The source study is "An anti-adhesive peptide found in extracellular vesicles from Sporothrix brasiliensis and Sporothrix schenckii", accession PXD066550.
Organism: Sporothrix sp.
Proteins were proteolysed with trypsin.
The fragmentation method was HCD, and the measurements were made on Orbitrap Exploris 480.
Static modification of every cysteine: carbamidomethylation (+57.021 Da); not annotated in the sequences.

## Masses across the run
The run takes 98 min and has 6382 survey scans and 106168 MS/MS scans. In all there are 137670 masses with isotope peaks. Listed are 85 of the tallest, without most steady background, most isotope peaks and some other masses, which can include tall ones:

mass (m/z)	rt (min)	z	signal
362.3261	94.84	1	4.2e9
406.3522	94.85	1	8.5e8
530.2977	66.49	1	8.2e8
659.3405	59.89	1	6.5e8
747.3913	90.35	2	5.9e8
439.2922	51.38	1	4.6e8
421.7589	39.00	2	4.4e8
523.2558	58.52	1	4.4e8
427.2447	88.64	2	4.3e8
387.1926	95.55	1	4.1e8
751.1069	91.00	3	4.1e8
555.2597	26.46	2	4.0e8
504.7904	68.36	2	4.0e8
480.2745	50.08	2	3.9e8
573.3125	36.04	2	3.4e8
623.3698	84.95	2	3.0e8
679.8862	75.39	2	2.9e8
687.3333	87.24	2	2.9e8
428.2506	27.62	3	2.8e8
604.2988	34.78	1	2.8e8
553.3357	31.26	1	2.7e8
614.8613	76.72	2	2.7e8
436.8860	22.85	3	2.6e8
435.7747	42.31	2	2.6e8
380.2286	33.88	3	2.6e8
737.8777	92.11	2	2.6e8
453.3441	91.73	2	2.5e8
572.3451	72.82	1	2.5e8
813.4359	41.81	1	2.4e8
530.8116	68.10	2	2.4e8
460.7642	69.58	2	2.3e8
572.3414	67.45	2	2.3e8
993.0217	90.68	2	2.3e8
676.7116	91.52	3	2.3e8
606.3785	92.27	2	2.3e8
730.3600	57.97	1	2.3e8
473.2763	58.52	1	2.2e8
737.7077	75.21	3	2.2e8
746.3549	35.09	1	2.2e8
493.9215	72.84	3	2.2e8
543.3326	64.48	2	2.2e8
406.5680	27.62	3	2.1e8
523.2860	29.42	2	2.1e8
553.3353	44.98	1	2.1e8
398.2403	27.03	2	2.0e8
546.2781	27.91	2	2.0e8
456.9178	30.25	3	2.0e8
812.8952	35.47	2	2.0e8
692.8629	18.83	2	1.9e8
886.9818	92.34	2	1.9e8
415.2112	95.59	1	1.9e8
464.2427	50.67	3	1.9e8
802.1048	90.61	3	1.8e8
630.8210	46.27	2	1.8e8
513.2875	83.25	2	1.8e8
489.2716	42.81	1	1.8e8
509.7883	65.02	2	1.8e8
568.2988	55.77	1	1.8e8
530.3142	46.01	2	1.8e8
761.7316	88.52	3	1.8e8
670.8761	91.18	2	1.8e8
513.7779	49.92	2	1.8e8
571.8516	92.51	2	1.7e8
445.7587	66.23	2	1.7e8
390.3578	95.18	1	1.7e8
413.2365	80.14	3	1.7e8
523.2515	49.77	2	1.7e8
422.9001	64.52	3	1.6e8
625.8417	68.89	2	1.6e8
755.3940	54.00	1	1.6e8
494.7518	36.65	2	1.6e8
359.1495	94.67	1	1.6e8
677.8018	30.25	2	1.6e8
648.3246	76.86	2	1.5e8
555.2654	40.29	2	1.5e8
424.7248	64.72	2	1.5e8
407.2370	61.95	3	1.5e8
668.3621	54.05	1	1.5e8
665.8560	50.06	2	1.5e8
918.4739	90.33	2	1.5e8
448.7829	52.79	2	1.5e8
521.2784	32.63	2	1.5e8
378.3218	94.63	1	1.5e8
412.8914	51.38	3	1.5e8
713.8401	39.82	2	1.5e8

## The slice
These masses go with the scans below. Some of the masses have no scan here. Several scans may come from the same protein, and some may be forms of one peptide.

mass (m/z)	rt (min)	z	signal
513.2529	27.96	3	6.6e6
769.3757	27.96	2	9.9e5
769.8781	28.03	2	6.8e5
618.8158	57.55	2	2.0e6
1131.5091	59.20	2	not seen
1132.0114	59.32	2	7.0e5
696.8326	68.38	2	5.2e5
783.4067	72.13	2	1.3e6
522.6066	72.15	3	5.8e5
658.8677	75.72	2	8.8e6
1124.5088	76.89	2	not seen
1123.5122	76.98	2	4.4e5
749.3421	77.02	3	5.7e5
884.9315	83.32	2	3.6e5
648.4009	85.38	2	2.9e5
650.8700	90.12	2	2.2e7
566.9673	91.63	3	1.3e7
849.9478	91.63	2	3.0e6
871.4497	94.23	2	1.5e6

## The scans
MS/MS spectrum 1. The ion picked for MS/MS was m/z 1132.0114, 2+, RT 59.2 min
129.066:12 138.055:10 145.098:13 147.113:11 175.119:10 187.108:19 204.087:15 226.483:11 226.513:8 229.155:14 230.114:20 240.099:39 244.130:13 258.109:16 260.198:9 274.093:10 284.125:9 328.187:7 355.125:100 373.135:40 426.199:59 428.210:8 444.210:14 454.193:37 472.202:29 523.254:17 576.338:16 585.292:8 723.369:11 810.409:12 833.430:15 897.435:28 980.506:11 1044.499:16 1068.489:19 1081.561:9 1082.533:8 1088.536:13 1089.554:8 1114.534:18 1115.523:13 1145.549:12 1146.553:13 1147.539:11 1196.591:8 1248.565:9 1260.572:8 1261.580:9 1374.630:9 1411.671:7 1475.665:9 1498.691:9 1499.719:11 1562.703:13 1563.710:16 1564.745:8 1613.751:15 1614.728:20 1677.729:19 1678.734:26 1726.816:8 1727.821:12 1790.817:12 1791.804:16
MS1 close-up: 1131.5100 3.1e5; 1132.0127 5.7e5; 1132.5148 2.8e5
Sequence: EQDVLDSTNDTFSSM(+15.99)STQLK at M+1 (99%)
Source protein: Blocked early in transport 1 (SEUCBS140593_000386, A0ABP0API8, Sporothrix eucalyptigena)
Explained peaks:
y1 +K 147.113
y2 +L 260.198
y5 +STQ 576.338
y6 +M(+15.99) 723.369
y7 +S 810.409
y8 +S 897.435
y9 +F 1044.499
y10 +T 1145.549
y11 +D 1260.572
y12 +N 1374.630
y13 +T 1475.665
y14 +S 1562.703
y15 +D 1677.729
y16 +L 1790.817
b2 +EQ 258.109
b3 +D 373.135
b4 +V 472.202
b5 +L 585.292
y9-64 980.506
y13-64 1411.671
y16-64 1726.816
b2-18 240.099
b3-18 355.125
b4-18 454.193
a2 230.114
a4 444.210
internal DVL 328.187
y10 iso1 1146.553
y11 iso1 1261.580
y14 iso1 1563.710
y15 iso1 1678.734
y16-64 iso1 1727.821

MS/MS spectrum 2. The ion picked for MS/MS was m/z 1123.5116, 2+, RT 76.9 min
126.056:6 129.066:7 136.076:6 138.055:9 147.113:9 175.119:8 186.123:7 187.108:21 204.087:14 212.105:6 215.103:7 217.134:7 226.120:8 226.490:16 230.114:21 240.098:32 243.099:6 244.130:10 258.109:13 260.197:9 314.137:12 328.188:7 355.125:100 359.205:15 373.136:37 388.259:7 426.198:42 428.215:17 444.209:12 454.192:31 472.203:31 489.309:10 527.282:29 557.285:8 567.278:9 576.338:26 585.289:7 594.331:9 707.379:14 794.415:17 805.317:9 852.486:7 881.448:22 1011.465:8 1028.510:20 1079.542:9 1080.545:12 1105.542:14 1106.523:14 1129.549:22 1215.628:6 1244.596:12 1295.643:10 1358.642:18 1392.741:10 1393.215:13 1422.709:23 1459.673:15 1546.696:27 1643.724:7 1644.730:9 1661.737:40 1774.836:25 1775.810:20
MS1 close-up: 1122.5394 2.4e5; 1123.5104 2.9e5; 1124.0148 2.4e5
Sequence: EQDVLDSTNDTFSSMSTQLK (99%)
Source protein: Blocked early in transport 1 (SEUCBS140593_000386, A0ABP0API8, Sporothrix eucalyptigena)
Explained peaks:
y1 +K 147.113
y2 +L 260.197
y3 +Q 388.259
y4 +T 489.309
y5 +S 576.338
y6 +M 707.379
y7 +S 794.415
y8 +S 881.448
y9 +F 1028.510
y10 +T 1129.549
y11 +D 1244.596
y12 +N 1358.642
y13 +T 1459.673
y14 +S 1546.696
y15 +D 1661.737
y16 +L 1774.836
b2 +EQ 258.109
b3 +D 373.136
b4 +V 472.203
b5 +L 585.289
y9-17 1011.465
y15-18 1643.724
y15-17 1644.730
b2-18 240.098
b3-18 355.125
b4-18 454.192
b5-18 567.278
a2 230.114
a4 444.209
internal DV-28 187.108
internal DV 215.103
internal DVL 328.188

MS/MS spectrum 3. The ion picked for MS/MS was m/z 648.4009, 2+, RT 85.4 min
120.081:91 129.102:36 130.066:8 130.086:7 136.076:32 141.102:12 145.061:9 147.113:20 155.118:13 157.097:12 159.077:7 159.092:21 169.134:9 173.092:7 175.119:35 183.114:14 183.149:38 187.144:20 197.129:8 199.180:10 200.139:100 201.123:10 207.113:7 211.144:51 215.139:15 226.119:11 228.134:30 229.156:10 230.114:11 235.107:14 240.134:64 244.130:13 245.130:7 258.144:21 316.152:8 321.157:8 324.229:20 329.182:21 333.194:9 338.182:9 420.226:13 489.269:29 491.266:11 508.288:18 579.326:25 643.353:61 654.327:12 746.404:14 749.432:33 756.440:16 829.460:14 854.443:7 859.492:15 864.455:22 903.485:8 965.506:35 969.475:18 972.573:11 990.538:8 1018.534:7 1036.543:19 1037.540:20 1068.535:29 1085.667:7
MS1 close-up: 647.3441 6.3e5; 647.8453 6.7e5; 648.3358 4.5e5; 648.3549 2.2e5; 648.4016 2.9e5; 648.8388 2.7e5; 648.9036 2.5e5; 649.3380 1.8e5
Sequence: PLIILSGLPTSGK (99%)
Source protein: Kti12, chromatin associated (KTI12, A0ABP0BZW7, Sporothrix eucalyptigena)
Explained peaks:
y1 +K 147.113
y5 489.269
y8 +SGL 746.404
y9 +L 859.492
y10 +I 972.573
y11 +I 1085.667
b2 +PL 211.144
b3 +I 324.229
y1-18 129.102
y1-17 130.086
a2 183.149

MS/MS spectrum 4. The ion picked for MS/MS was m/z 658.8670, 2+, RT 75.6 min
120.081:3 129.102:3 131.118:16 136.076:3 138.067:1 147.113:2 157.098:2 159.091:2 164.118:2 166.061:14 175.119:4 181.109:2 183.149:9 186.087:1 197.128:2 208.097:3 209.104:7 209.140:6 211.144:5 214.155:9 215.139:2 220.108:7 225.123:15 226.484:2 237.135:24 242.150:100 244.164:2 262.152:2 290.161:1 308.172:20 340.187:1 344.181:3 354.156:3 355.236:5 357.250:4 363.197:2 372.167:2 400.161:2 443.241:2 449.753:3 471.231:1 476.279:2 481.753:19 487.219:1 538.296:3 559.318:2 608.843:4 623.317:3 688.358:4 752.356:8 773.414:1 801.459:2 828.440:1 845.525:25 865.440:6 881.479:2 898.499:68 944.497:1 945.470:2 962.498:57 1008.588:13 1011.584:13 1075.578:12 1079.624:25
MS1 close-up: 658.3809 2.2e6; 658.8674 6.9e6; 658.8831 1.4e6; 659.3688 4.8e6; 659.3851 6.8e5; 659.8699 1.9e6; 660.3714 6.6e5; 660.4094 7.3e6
Sequence: no confident match

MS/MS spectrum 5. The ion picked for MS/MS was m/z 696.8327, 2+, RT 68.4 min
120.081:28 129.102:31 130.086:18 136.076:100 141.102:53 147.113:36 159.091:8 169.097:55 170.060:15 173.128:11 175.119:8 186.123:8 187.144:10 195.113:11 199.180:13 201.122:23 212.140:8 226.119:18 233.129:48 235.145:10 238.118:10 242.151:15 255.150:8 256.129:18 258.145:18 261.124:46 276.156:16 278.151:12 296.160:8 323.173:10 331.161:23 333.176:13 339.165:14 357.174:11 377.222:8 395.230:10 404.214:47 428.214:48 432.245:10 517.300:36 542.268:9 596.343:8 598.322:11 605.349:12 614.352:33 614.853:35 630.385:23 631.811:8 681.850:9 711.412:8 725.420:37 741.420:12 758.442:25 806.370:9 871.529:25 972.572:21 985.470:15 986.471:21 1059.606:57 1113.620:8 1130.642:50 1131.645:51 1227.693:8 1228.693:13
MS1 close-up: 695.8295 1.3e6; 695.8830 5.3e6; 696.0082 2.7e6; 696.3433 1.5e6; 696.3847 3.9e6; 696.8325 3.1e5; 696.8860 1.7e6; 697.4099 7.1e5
Sequence: DLQDLCDVVGEK at M+2 (90%)
Source protein: RNA polymerase subunit AC19 (RPC19, A0ABP0ALU2, Sporothrix eucalyptigena)
Explained peaks:
y1 +K 147.113
y2 +E 276.156
y3 +G 333.176
y4 +V 432.245
y7 +CDV 806.370
b3 +DLQ 357.174
y1-18 129.102
y1-17 130.086
y2-18 258.145
b3-18 339.165
a2 201.122

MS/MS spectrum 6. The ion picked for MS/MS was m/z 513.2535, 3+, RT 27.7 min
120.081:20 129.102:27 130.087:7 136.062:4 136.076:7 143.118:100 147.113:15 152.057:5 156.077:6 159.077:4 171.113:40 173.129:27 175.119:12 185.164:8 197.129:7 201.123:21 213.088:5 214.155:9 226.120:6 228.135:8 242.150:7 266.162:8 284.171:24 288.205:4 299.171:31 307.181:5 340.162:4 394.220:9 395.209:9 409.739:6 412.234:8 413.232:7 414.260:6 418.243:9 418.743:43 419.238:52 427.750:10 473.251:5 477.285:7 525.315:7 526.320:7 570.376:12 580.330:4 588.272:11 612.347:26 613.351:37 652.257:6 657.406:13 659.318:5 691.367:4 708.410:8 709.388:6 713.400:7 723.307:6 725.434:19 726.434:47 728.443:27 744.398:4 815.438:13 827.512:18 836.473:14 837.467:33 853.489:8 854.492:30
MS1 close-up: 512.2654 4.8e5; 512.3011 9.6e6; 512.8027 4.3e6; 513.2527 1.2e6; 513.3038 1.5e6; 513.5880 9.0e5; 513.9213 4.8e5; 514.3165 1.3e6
Sequence: LSKPQNFADM(+15.99)QSR (90%)
Source protein: PRA1 family protein (YIP3_2, A0ABP0CL03, Sporothrix eucalyptigena)
Explained peaks:
y1 +R 175.119
y6 723.307
b2 +LS 201.123
b7 815.438
y5-64 588.272
a2 173.129
immonium F 120.081

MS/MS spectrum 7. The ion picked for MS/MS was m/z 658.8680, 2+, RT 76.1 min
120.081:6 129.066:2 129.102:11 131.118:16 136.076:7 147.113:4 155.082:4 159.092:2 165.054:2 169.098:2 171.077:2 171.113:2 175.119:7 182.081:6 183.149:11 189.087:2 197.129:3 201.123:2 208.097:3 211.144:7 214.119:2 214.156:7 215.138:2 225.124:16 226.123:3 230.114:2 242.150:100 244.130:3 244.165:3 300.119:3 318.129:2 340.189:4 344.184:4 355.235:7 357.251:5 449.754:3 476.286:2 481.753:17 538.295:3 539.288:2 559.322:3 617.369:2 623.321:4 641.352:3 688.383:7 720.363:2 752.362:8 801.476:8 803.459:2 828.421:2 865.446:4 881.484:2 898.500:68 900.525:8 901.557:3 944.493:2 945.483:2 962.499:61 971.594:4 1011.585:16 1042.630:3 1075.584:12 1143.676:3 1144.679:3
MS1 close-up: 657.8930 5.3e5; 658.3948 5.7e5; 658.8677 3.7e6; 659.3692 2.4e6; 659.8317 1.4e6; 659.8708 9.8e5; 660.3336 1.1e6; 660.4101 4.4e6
Sequence: unidentified

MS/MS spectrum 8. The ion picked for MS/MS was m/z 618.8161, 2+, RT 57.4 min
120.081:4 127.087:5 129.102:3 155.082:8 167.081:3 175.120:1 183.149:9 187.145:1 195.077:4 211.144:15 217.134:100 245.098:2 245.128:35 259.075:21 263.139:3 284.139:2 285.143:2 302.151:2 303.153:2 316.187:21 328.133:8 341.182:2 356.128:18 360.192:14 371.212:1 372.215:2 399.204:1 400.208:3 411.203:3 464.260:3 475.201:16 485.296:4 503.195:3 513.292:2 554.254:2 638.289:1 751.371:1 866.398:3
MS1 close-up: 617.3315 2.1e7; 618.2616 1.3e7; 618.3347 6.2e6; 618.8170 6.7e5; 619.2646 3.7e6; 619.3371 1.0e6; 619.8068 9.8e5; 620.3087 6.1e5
Sequence: GVTIDIYDNAR (90%)
Source protein: Blocked early in transport 1 (SEUCBS140593_000386, A0ABP0API8, Sporothrix eucalyptigena)
Explained peaks:
y1 +R 175.120
y5 638.289
y6 +I 751.371
y7 +D 866.398
a2 129.102

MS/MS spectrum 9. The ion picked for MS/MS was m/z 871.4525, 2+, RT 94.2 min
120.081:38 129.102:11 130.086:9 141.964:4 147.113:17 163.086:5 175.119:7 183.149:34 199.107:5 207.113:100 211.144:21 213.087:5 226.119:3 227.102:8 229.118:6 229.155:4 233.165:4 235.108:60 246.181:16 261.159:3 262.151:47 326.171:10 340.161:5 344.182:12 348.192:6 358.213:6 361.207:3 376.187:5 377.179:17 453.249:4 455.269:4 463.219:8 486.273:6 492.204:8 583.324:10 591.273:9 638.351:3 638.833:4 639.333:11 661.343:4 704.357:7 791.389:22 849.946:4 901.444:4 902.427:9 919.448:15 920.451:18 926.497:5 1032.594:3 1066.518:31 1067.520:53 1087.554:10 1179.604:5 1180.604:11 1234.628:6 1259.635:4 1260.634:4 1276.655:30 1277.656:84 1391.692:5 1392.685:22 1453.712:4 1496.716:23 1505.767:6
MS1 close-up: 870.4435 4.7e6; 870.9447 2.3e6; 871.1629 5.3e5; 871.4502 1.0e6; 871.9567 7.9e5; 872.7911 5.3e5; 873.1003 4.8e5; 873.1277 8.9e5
Sequence: no confident match

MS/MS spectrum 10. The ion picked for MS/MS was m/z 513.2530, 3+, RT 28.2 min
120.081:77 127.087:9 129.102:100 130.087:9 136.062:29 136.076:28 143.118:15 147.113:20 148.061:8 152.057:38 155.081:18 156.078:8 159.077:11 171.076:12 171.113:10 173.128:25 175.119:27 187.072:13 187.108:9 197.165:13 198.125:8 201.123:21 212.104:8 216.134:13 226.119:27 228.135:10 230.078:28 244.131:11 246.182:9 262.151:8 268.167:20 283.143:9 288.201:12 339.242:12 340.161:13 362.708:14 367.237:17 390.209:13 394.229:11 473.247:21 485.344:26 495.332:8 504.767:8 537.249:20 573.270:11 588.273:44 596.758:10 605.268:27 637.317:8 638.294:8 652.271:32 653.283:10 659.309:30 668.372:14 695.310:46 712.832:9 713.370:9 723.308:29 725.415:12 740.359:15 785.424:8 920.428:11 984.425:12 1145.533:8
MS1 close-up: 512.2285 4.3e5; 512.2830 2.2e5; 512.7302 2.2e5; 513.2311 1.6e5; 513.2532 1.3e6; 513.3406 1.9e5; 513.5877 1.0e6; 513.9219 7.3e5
The same precursor as scan 6. Recurring here: scan 6's b2, y1 and y6.
Sequence: LSKPQNFADM(+15.99)QSR (99%)
Source protein: PRA1 family protein (YIP3_2, A0ABP0CL03, Sporothrix eucalyptigena)
Explained peaks:
y1 +R 175.119
y2 +S 262.151
y3 +Q 390.209
y4 +M(+15.99) 537.249
y5 +D 652.271
y6 +A 723.308
y8 +NF 984.425
y10^2+ +PQ 605.268
y12^2+ +SK 712.832
b2 +LS 201.123
b6 668.372
y4-64 473.247
y5-64 588.273
y6-64 659.309
y8-64 920.428
y10-64 1145.533
y10-64^2+ 573.270
y10-17^2+ 596.758
a2 173.128
internal PQN 340.161
immonium F 120.081

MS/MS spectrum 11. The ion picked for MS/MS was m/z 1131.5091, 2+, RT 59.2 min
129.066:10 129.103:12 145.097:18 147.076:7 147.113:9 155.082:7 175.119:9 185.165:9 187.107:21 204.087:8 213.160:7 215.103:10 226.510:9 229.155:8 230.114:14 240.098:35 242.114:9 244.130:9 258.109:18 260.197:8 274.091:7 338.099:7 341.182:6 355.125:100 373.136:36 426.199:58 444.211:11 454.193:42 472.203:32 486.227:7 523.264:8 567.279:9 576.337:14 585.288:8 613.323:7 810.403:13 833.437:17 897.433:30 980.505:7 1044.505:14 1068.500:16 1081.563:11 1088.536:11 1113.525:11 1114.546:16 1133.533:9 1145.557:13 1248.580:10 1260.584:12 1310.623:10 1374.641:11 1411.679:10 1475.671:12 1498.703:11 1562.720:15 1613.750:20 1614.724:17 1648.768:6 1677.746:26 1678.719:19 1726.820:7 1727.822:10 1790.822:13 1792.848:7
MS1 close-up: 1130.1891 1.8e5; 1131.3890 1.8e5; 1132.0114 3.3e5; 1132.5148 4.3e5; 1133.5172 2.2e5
Against scan 2, this peptide measures about 15.99 Da heavier. Shared peaks include scan 2's b2, b3, b4, b5, y1, y2 and y5. Moved by the same mass: that scan's y7 to 810.403, y8 to 897.433, y9 to 1044.505, y10 to 1145.557, y11 to 1260.584.
Sequence: EQDVLDSTNDTFSSM(+15.99)STQLK (99%)
Source protein: Blocked early in transport 1 (SEUCBS140593_000386, A0ABP0API8, Sporothrix eucalyptigena)
Explained peaks:
y1 +K 147.113
y2 +L 260.197
y5 +STQ 576.337
y7 +SM(+15.99) 810.403
y8 +S 897.433
y9 +F 1044.505
y10 +T 1145.557
y11 +D 1260.584
y13 +TN 1475.671
y14 +S 1562.720
y15 +D 1677.746
y16 +L 1790.822
b2 +EQ 258.109
b3 +D 373.136
b4 +V 472.203
b5 +L 585.288
y1-18 129.103
y8-64 833.437
y9-64 980.505
y12-64 1310.623
y13-64 1411.679
y14-64 1498.703
y16-64 1726.820
b2-18 240.098
b3-18 355.125
b4-18 454.193
b5-18 567.279
a2 230.114
a4 444.211
internal VL-28 185.165
internal DV-28 187.107
internal VL 213.160
internal DV 215.103
y16-64 iso1 1727.822

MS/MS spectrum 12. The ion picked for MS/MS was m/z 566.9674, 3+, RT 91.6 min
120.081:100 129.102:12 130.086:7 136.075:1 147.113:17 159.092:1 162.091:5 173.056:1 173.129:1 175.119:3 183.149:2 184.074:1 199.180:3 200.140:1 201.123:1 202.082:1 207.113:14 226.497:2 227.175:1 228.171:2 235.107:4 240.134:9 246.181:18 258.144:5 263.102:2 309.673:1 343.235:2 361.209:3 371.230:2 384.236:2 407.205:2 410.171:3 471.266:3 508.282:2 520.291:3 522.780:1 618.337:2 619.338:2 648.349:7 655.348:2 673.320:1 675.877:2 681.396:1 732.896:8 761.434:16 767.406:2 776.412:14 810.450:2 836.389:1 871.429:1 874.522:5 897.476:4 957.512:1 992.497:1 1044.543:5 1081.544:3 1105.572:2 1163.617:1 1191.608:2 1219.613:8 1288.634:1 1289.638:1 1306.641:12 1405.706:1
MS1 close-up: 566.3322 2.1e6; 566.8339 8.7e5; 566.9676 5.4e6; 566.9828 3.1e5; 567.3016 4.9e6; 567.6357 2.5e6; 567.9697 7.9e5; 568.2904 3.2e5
Sequence: FSNLRPLSEFFDVK (99%)
Source protein: PRA1 family protein (YIP3_2, A0ABP0CL03, Sporothrix eucalyptigena)
Explained peaks:
y1 +K 147.113
y2 +V 246.181
y3 +D 361.209
y4 +F 508.282
y5 +F 655.348
y7 +SE 871.429
y9 +PL 1081.544
y10^2+ +R 619.338
y11^2+ +L 675.877
y12^2+ +N 732.896
y13^2+ +S 776.412
b2 +FS 235.107
b5 +NLR 618.337
b5^2+ 309.673
b9 1044.543
b9^2+ 522.780
b10 +F 1191.608
y1-18 129.102
y1-17 130.086
y2-18 228.171
y13-18^2+ 767.406
b7-18 810.450
a2 207.113
a10 1163.617
internal LS-28 173.129
internal SN-18 184.074
internal LS 201.123
internal SN 202.082
internal FD 263.102
internal NLR 384.236
internal FFD 410.171
internal SNLR 471.266
immonium F 120.081

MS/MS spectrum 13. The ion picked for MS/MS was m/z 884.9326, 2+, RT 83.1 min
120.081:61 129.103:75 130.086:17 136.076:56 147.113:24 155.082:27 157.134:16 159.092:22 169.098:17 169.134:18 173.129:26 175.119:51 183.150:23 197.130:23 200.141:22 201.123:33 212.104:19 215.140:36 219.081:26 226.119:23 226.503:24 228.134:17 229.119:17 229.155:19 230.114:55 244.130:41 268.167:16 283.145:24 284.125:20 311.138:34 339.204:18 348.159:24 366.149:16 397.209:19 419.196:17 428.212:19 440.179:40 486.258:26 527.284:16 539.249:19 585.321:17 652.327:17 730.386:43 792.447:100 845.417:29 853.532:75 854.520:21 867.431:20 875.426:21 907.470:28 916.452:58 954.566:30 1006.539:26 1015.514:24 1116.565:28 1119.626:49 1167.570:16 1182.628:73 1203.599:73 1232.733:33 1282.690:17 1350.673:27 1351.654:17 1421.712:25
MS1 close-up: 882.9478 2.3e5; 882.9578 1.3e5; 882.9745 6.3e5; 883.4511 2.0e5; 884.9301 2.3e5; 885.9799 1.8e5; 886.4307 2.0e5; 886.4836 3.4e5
Sequence: SLM(+15.99)AFSTVADGIEQAGR (99%)
Source protein: Senescence domain-containing protein (SEUCBS140593_001794, A0ABP0B219, Sporothrix eucalyptigena)
Explained peaks:
y1 +R 175.119
y7 730.386
y8 +D 845.417
y9 +A 916.452
y10 +V 1015.514
y11 +T 1116.565
y12 +S 1203.599
y13 +F 1350.673
y14 +A 1421.712
b2 +SL 201.123
b3 +M(+15.99) 348.159
b4 +A 419.196
a2 173.129
internal M(+15.99)AF 366.149
internal GIEQ 428.212
immonium F 120.081

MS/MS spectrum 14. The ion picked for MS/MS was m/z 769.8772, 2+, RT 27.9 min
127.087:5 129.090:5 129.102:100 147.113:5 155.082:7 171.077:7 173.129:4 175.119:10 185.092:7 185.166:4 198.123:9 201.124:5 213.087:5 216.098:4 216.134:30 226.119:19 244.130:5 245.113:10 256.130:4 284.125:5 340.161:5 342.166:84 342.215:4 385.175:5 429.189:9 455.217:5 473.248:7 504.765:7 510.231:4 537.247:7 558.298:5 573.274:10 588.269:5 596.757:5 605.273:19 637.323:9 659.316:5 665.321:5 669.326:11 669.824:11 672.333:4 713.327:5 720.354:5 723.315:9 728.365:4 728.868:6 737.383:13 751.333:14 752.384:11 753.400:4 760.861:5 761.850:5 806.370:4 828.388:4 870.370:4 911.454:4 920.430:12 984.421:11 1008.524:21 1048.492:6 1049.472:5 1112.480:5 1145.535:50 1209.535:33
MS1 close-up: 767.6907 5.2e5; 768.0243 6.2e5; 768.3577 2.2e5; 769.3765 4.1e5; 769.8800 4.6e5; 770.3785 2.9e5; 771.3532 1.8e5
Sequence: LSKPQNFADM(+15.99)QSR at M+1 (99%)
Source protein: PRA1 family protein (YIP3_2, A0ABP0CL03, Sporothrix eucalyptigena)
Explained peaks:
y1 +R 175.119
y4 +M(+15.99)QS 537.247
y6 +AD 723.315
y7 +F 870.370
y8 +N 984.421
y9 +Q 1112.480
y10 +P 1209.535
y10^2+ 605.273
y11^2+ +K 669.326
b2 +LS 201.124
y4-64 473.248
y6-64 659.316
y8-64 920.430
y10-64 1145.535
y10-64^2+ 573.274
y10-17^2+ 596.757
y11-64^2+ 637.323
a2 173.129
precursor-64^2+ 737.383
precursor-17^2+ 760.861
y11^2+ iso1 669.824

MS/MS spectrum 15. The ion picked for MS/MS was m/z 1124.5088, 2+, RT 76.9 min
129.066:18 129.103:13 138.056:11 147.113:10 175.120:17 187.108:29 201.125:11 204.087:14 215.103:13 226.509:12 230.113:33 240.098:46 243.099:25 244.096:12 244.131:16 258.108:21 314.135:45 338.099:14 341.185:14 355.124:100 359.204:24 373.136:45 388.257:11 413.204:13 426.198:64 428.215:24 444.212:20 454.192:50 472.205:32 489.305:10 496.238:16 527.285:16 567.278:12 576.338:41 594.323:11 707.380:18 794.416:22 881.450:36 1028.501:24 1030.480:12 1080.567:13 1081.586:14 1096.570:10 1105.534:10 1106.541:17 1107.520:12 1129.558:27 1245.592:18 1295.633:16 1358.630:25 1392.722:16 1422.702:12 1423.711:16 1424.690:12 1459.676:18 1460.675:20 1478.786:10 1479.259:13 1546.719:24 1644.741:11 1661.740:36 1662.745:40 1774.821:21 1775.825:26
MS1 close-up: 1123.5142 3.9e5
Sequence: EQDVLDSTNDTFSSMSTQLK at M+2 (90%)
Source protein: Blocked early in transport 1 (SEUCBS140593_000386, A0ABP0API8, Sporothrix eucalyptigena)
Explained peaks:
y1 +K 147.113
y3 +QL 388.257
y4 +T 489.305
y5 +S 576.338
y6 +M 707.380
y7 +S 794.416
y8 +S 881.450
y10 +TF 1129.558
y12 +ND 1358.630
y13 +T 1459.676
y14 +S 1546.719
y15 +D 1661.740
y16 +L 1774.821
b2 +EQ 258.108
b3 +D 373.136
b4 +V 472.205
y1-18 129.103
b2-18 240.098
b3-18 355.124
b4-18 454.192
b5-18 567.278
a2 230.113
a4 444.212
internal DV-28 187.108
internal DV 215.103
internal QD 244.096
y13 iso1 1460.675
y15 iso1 1662.745
y16 iso1 1775.825

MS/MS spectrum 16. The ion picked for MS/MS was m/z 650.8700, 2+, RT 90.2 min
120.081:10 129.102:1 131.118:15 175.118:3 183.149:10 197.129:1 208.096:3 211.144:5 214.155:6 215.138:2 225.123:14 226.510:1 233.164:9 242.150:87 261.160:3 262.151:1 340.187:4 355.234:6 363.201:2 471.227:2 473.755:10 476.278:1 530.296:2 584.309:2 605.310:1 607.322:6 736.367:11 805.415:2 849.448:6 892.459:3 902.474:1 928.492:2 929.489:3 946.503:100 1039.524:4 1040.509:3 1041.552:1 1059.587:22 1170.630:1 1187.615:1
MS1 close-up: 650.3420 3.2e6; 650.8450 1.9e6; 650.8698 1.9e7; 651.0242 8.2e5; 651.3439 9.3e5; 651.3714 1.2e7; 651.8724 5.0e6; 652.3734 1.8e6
Sequence: unassigned

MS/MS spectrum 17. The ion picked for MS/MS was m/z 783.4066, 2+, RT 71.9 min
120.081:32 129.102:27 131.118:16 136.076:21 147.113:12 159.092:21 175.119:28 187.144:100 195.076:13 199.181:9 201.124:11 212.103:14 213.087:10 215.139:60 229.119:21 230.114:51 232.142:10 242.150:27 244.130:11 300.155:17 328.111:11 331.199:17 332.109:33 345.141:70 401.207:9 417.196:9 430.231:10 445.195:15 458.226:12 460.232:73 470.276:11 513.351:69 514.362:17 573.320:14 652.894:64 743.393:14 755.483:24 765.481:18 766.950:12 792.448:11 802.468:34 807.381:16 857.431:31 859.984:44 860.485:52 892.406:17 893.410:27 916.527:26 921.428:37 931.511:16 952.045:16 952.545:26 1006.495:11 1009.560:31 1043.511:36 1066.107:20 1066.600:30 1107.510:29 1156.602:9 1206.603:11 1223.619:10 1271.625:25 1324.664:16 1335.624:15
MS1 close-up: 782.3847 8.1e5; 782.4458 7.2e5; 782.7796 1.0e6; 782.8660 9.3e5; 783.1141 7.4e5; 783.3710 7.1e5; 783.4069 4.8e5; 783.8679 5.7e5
Sequence: IQTYEGTAIEALEK (90%)
Source protein: RNA polymerase subunit AC19 (RPC19, A0ABP0ALU2, Sporothrix eucalyptigena)
Explained peaks:
y1 +K 147.113
y9 931.511
y11 +YE 1223.619
y12 +T 1324.664
b2 +IQ 242.150
y1-18 129.102
immonium Y 136.076

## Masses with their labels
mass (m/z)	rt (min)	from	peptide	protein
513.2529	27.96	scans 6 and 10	LSKPQNFADM(+15.99)QSR	PRA1 family protein (A0ABP0CL03)
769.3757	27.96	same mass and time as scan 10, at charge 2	LSKPQNFADM(+15.99)QSR	PRA1 family protein (A0ABP0CL03)
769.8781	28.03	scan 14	LSKPQNFADM(+15.99)QSR at M+1	PRA1 family protein (A0ABP0CL03)
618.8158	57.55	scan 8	GVTIDIYDNAR	Blocked early in transport 1 (A0ABP0API8)
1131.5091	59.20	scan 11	EQDVLDSTNDTFSSM(+15.99)STQLK	Blocked early in transport 1 (A0ABP0API8)
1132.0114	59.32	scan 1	EQDVLDSTNDTFSSM(+15.99)STQLK at M+1	Blocked early in transport 1 (A0ABP0API8)
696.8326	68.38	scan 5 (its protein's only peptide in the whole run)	DLQDLCDVVGEK at M+2	RPC19 (rests on one peptide)
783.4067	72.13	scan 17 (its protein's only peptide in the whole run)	IQTYEGTAIEALEK	RPC19 (rests on one peptide)
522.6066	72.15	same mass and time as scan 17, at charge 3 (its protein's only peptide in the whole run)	IQTYEGTAIEALEK	RPC19 (rests on one peptide)
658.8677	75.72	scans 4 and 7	unassigned	-
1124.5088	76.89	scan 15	EQDVLDSTNDTFSSMSTQLK at M+2	Blocked early in transport 1 (A0ABP0API8)
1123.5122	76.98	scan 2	EQDVLDSTNDTFSSMSTQLK	Blocked early in transport 1 (A0ABP0API8)
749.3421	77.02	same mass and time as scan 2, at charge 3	EQDVLDSTNDTFSSMSTQLK	Blocked early in transport 1 (A0ABP0API8)
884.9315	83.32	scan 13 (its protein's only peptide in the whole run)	SLM(+15.99)AFSTVADGIEQAGR	Senescence domain-containing protein (A0ABP0B219) (rests on one peptide)
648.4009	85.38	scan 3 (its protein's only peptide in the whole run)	PLIILSGLPTSGK	KTI12 (rests on one peptide)
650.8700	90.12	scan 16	unassigned	-
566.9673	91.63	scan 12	FSNLRPLSEFFDVK	PRA1 family protein (A0ABP0CL03)
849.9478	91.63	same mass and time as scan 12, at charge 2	FSNLRPLSEFFDVK	PRA1 family protein (A0ABP0CL03)
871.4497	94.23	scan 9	unassigned	-

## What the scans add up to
- Scans 1, 2, 8, 11 and 15: 2 peptides of Blocked early in transport 1 (SEUCBS140593_000386, A0ABP0API8, Sporothrix eucalyptigena). These scans cover residues 27-57 of its 97 residues.
- Scans 5 and 17: 2 peptides of RNA polymerase subunit AC19 (RPC19, A0ABP0ALU2, Sporothrix eucalyptigena). These scans cover residues 123-136 and 140-151 of its 165 residues.
- Scans 6, 10, 12 and 14: 2 peptides of PRA1 family protein (YIP3_2, A0ABP0CL03, Sporothrix eucalyptigena). These scans cover residues 34-47 and 49-61 of its 177 residues.